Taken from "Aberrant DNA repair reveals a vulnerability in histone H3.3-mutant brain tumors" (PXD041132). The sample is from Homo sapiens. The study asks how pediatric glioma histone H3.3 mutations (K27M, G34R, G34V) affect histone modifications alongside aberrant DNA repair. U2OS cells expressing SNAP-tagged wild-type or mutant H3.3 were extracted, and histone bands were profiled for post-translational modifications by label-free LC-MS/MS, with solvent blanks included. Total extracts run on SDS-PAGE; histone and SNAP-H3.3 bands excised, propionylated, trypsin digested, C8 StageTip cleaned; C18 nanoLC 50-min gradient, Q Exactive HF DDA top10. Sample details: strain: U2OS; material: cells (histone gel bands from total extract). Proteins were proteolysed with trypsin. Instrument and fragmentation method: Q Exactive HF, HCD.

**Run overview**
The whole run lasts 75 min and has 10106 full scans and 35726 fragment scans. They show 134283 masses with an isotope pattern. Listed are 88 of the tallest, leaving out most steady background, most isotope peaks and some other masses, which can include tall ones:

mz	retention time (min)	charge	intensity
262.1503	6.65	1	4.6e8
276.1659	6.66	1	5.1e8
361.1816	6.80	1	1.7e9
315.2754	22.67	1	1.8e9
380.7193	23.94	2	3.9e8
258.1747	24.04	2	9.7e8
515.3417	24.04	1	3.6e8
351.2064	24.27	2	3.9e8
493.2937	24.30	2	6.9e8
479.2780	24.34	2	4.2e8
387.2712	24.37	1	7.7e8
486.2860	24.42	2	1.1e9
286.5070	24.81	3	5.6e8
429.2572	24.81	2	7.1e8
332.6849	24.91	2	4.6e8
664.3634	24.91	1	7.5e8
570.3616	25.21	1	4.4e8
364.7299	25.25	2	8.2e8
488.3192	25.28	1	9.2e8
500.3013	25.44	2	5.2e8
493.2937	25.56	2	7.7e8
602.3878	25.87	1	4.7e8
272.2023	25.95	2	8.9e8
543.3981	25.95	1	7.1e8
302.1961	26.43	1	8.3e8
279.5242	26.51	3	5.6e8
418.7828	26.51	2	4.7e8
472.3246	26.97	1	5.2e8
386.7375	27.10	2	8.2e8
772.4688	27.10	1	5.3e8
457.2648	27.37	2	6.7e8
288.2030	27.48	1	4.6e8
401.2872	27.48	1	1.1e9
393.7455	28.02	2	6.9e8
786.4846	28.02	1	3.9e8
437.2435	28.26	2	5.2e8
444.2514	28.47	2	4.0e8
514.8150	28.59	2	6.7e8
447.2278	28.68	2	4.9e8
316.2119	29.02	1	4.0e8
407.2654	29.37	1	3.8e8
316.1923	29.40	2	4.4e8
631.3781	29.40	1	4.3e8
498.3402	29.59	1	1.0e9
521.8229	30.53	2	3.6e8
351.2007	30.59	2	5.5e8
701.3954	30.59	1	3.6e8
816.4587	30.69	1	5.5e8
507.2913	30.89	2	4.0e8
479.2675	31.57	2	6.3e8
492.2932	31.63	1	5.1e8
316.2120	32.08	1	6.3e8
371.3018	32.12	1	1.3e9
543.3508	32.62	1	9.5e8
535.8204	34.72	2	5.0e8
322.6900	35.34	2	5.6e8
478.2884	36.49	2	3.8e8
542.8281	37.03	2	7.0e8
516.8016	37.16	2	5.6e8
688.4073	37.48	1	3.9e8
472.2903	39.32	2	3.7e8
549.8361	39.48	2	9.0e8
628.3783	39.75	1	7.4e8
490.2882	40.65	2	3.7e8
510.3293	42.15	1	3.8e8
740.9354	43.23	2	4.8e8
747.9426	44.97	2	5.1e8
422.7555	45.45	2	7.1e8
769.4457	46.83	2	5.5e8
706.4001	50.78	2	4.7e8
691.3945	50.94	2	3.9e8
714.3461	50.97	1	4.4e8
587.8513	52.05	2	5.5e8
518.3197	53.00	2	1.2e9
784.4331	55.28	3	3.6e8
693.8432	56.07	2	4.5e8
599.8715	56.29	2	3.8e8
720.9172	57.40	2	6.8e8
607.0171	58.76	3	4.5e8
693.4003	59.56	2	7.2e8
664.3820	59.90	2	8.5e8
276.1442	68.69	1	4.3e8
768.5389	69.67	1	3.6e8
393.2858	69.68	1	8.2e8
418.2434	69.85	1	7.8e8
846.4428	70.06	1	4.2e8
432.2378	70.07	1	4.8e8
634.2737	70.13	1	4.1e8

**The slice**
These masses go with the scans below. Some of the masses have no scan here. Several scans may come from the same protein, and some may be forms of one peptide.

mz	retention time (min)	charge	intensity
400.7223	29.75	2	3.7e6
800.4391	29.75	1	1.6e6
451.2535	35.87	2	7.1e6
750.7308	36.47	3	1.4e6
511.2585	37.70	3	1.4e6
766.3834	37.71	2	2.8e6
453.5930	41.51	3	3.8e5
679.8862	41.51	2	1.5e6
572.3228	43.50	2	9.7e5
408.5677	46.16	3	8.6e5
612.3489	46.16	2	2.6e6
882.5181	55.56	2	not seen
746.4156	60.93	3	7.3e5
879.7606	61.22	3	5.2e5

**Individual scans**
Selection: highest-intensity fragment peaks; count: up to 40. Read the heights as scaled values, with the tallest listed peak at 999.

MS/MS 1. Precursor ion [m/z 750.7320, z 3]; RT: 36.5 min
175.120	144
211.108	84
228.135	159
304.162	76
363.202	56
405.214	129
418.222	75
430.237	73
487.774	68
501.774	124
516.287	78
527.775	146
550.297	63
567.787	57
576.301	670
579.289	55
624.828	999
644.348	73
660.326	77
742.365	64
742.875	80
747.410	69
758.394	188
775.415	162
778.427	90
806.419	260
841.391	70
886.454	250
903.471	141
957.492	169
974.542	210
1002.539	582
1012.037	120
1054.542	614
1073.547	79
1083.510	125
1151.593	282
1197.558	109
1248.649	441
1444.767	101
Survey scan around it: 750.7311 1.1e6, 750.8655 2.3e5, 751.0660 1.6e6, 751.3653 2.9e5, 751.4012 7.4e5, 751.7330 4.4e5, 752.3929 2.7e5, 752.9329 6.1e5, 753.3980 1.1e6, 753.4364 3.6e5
Sequence: VQEK[Propionyl]QHPVPPPAQNQNQVR (85%)
Protein: Zyxin (ZYX, Q15942)
Ions assigned: y1 175.120; y4 516.287; y5 644.348; y6 758.394; y7 886.454; y8 957.492; y9 1054.542; y9^2+ 527.775; y10 1151.593; y10^2+ 576.301; y11 1248.649; y11^2+ 624.828; y13 1444.767; y17^2+ 1012.037; b2 228.135; b6 806.419; b7 903.471; b8 1002.539; b8^2+ 501.774; b9^2+ 550.297; y10-NH3^2+ 567.787; b2-NH3 211.108; a6 778.427; a8 974.542; int. PPPA 363.202; int. EK[Propionyl]QH 579.289

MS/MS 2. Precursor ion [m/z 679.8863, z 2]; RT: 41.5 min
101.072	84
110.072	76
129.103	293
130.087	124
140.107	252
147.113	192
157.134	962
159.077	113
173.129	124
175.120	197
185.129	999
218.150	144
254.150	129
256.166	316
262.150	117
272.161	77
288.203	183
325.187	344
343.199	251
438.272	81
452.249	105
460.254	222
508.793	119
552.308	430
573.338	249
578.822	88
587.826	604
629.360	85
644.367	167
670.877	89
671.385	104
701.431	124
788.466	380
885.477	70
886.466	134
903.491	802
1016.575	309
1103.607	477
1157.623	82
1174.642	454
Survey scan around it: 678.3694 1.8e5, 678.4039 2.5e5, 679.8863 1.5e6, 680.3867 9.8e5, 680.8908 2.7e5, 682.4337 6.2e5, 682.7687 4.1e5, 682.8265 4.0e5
Sequence: ALASIDSKLNQAK (99%)
Protein: Vinculin (VCL, P18206)
Ions assigned: y1 147.113; y2 218.150; y4 460.254; y5 573.338; y6 701.431; y7 788.466; y8 903.491; y8^2+ 452.249; y9 1016.575; y9^2+ 508.793; y10 1103.607; y10^2+ 552.308; y11 1174.642; y11^2+ 587.826; y12^2+ 644.367; b2 185.129; b3 256.166; b4 343.199; y1-H2O 129.103; y1-NH3 130.087; y8-H2O 885.477; y8-NH3 886.466; y11-NH3 1157.623; y11-H2O^2+ 578.822; b4-H2O 325.187; b5-H2O 438.272; a2 157.134; prec-H2O^2+ 670.877; int. AS 159.077; int. LAS-H2O 254.150; int. LAS 272.161; imm. Q 101.072

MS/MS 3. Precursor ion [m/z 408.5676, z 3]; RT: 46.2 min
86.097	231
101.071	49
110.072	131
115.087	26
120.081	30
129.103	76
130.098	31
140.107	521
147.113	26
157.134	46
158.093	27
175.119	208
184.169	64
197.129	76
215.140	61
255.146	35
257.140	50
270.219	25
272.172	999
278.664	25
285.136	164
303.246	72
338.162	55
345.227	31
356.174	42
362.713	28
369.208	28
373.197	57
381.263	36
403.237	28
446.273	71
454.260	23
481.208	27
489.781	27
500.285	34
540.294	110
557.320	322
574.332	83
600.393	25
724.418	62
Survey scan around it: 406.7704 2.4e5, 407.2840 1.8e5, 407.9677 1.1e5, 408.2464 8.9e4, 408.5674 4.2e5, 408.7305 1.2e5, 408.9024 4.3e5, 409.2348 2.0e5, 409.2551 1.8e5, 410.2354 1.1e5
Sequence: HFAK[Propionyl]K[Propionyl]LDPR (90%)
Protein: Glutaminase kidney isoform, mitochondrial (GLS, O94925)
Ions assigned: y1 175.119; y2 272.172; y4 500.285; b2 285.136; b3 356.174; b4 540.294; b5 724.418; b5^2+ 362.713; y1-NH3 158.093; y2-NH3 255.146; b3-H2O 338.162; a2 257.140; int. FAK[Propionyl] 403.237; imm. L/I 86.097; imm. H 110.072; imm. F 120.081

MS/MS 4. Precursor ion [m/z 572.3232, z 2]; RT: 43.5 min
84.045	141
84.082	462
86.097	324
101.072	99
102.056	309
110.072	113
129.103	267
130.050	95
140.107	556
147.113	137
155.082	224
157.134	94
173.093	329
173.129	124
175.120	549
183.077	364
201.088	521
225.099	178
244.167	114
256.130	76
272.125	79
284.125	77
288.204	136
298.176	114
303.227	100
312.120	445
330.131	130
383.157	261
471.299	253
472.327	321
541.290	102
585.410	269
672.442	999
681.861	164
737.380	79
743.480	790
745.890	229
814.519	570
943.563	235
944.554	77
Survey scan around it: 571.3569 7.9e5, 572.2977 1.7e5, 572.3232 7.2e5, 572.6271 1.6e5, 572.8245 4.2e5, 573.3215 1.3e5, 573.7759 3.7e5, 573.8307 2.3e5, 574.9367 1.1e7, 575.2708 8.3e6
Sequence: EAEAASIK[Propionyl]IR (90%)
Protein: Vinculin (VCL, P18206)
Ions assigned: y1 175.120; y2 288.204; y3 472.327; y4 585.410; y5 672.442; y6 743.480; y7 814.519; y8 943.563; b2 201.088; b3 330.131; b2-H2O 183.077; b3-H2O 312.120; b4-H2O 383.157; a1 102.056; a2 173.093; int. AEA 272.125; imm. E-H2O 84.045; imm. L/I 86.097

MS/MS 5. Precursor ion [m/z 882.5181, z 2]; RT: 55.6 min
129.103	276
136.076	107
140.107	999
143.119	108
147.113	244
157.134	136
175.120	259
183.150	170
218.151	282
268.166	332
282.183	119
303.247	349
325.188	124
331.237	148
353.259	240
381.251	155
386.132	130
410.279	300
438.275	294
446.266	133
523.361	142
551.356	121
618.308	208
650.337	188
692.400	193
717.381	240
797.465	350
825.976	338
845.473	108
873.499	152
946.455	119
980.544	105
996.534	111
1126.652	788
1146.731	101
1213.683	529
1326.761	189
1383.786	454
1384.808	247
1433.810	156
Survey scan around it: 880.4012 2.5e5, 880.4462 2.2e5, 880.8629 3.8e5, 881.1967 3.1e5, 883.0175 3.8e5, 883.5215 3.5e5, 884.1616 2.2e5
Sequence: IGPLGLSPK[Propionyl]KVGDDIAK (85%)
Protein: Large ribosomal subunit protein uL11 (RPL12, P30050)
Ions assigned: y1 147.113; y2 218.151; y3 331.237; y4 446.266; y6 618.308; y7 717.381; y8 845.473; y10 1126.652; y11 1213.683; y12 1326.761; y13 1383.786; y13^2+ 692.400; y15^2+ 797.465; y16^2+ 825.976; b3 268.166; b4 381.251; b5 438.275; b6 551.356; b11 1146.731; b14 1433.810; y1-H2O 129.103; a2 143.119; a5 410.279; a6 523.361; int. PK[Propionyl] 282.183; int. GPLG 325.188

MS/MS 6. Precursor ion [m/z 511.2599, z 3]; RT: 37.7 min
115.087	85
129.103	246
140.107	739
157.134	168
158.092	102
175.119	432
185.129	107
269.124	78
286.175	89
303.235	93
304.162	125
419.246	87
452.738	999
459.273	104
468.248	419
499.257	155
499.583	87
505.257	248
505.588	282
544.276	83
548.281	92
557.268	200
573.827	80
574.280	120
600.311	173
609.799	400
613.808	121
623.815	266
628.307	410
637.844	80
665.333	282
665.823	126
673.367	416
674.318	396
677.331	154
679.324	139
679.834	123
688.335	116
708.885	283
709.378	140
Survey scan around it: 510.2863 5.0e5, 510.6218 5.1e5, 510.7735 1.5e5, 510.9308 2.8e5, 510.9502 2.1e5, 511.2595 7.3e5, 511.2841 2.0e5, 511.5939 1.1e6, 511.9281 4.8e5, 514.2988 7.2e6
Sequence: ERVNEAREELMR (99%)
Protein: ADP-ribosylation factor 1 (ARF1, P84077) (or a close relative)
Ions assigned: y1 175.119; y3 419.246; y4 548.281; y5 677.331; y7^2+ 452.738; y9^2+ 574.280; y10^2+ 623.815; y11^3+ 468.248; b5 628.307; b9^2+ 557.268; b10^2+ 613.808; b11^2+ 679.324; y1-NH3 158.092; b2-NH3 269.124; a5 600.311; prec-H2O^3+ 505.257; prec-NH3^3+ 505.588

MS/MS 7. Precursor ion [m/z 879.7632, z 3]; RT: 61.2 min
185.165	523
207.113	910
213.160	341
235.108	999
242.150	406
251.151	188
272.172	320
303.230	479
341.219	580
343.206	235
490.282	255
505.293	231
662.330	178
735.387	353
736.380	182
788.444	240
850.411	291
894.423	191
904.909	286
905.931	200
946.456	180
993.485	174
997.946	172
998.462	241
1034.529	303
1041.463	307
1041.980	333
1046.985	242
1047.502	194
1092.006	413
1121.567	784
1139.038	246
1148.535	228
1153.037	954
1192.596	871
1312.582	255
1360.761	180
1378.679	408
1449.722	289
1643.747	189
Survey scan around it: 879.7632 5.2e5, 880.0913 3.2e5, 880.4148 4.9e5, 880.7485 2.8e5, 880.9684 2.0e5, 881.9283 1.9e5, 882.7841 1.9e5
Sequence: VLQLTSWDEDAWASK[Propionyl]DTEAMKR at M+1 (90%)
Protein: Vinculin (VCL, P18206)
Ions assigned: y4 505.293; y6 735.387; y7 850.411; y8 1034.529; y9 1121.567; y10 1192.596; y11 1378.679; y12 1449.722; y15^2+ 904.909; y16^2+ 997.946; y17^2+ 1041.463; y18^2+ 1092.006; y19^2+ 1148.535; b2 213.160; b3 341.219; a2 185.165; int. LQ 242.150

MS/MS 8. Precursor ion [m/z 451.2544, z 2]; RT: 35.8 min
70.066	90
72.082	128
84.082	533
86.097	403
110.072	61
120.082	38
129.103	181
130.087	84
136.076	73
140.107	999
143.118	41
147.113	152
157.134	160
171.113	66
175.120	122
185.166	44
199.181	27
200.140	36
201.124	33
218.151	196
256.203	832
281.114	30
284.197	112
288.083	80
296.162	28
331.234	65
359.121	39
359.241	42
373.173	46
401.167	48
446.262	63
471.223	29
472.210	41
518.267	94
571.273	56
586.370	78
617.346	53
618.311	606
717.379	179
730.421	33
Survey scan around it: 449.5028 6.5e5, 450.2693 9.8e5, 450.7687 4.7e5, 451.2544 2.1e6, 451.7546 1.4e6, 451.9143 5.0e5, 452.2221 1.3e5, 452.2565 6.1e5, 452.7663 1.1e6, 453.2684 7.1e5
Compared with scan 5, this peptide measures about 862.53 Da lighter. Shared peaks include that scan's y1, y2, y3, y4, y6 and y7. Moved by the same mass: that scan's b11 to 284.197 (b2 here), b14 to 571.273 (b5 here).
Sequence: K[Propionyl]VGDDIAK (90%)
Protein: Large ribosomal subunit protein uL11 (RPL12, P30050)
Ions assigned: y1 147.113; y2 218.151; y3 331.234; y4 446.262; y6 618.311; y7 717.379; b2 284.197; b5 571.273; y1-H2O 129.103; y1-NH3 130.087; y2-H2O 200.140; y2-NH3 201.124; a1 157.134; a2 256.203; int. GDD 288.083; int. GDDI 401.167; imm. V 72.082; imm. K-NH3 84.082; imm. L/I 86.097

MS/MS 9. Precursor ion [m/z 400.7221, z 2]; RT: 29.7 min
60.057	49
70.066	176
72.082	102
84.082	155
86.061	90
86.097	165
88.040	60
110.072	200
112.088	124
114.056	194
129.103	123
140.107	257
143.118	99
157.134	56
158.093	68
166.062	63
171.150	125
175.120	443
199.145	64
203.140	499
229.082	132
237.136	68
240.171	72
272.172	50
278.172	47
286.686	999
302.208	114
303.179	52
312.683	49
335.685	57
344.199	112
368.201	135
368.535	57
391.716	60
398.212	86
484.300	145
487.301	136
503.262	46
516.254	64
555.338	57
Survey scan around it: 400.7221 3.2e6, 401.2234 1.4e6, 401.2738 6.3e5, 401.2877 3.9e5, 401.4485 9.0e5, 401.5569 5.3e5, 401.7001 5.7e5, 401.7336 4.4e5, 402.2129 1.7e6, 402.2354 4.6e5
Sequence: [Acetyl]-ADAGIRR (95%)
Protein: Nucleolar and coiled-body phosphoprotein 1 (NOLC1, Q14978)
Ions assigned: y1 175.120; y5^2+ 286.686; y6^2+ 344.199; b1 114.056; b2 229.082; y1-NH3 158.093; y4-NH3 484.300; y5-NH3 555.338; y5-NH3^2+ 278.172; y6-NH3^2+ 335.685; a1 86.061; prec-H2O^2+ 391.716; imm. L/I 86.097; imm. D 88.040; imm. R-NH3 112.088

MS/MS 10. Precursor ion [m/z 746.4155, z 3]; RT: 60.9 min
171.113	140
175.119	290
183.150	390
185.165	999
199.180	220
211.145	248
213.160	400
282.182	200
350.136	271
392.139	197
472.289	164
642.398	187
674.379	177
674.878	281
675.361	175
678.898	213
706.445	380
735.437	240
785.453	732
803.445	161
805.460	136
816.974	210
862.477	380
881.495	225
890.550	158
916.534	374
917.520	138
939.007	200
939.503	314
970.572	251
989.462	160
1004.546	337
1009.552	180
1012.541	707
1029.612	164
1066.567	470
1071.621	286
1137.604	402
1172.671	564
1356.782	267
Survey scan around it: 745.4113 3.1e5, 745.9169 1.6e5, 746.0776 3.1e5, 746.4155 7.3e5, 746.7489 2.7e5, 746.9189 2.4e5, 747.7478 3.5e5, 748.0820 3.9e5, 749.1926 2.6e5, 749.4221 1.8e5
Sequence: LVFDEYLK[Propionyl]TTGKPIEASIR at M+1 (90%)
Protein: Annexin A6 (ANXA6, P08133)
Ions assigned: y1 175.119; y7 785.453; y9 970.572; y10 1071.621; y11 1172.671; y12 1356.782; y12^2+ 678.898; y13^2+ 735.437; y14^2+ 816.974; y15^2+ 881.495; y16^2+ 939.007; y17^2+ 1012.541; y17^3+ 675.361; b2 213.160; a2 185.165; int. PI-CO 183.150; int. PI 211.145; y16^2+ 13C 939.503

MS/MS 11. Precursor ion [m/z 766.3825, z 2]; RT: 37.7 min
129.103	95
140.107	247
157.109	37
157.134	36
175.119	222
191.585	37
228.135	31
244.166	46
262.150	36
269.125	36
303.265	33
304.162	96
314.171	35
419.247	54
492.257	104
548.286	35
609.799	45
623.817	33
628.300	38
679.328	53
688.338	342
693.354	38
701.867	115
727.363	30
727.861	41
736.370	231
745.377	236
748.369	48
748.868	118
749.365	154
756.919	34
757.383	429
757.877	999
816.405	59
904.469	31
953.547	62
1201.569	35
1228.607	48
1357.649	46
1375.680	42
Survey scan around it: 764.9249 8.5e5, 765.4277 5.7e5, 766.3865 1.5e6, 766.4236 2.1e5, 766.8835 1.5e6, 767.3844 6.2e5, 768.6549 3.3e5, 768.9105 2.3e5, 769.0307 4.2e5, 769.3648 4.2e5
The same neutral mass as scan 6, at another charge and at about the same time. Shared peaks include scan 6's b5, b11^2+, y1, y3, y4 and y10^2+.
Sequence: ERVNEAREELMR (99%)
Protein: ADP-ribosylation factor 1 (ARF1, P84077) (or a close relative)
Ions assigned: y1 175.119; y3 419.247; y4 548.286; y7 904.469; y10^2+ 623.817; y11^2+ 701.867; b5 628.300; b11 1357.649; b11^2+ 679.328; y1-H2O 157.109; y6-NH3 816.405; y10-H2O 1228.607; y11-NH3^2+ 693.354; b2-NH3 269.125; prec-H2O^2+ 757.383; prec-NH3^2+ 757.877

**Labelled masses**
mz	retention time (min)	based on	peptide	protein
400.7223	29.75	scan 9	[Acetyl]-ADAGIRR	NOLC1
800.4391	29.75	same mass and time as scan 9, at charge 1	[Acetyl]-ADAGIRR	NOLC1
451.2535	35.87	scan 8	K[Propionyl]VGDDIAK	RPL12
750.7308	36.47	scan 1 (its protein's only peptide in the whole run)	VQEK[Propionyl]QHPVPPPAQNQNQVR	ZYX (rests on one peptide)
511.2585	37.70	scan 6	ERVNEAREELMR	ARF1 (or a close relative)
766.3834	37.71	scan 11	ERVNEAREELMR	ARF1 (or a close relative)
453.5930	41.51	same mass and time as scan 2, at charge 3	ALASIDSKLNQAK	VCL
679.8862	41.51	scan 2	ALASIDSKLNQAK	VCL
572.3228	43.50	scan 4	EAEAASIK[Propionyl]IR	VCL
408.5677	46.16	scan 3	HFAK[Propionyl]K[Propionyl]LDPR	GLS
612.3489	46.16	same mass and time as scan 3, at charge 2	HFAK[Propionyl]K[Propionyl]LDPR	GLS
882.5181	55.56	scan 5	IGPLGLSPK[Propionyl]KVGDDIAK	RPL12
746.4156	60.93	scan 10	LVFDEYLK[Propionyl]TTGKPIEASIR at M+1	ANXA6
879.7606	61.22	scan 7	VLQLTSWDEDAWASK[Propionyl]DTEAMKR at M+1	VCL

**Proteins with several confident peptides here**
- Scans 2, 4 and 7: 3 peptides of Vinculin (VCL, P18206). These scans cover residues 247-281 and 1108-1117 of its 1134 residues.
- Scans 5 and 8: 2 peptides of Large ribosomal subunit protein uL11 (RPL12, P30050). These scans cover residues 32-48 of its 165 residues.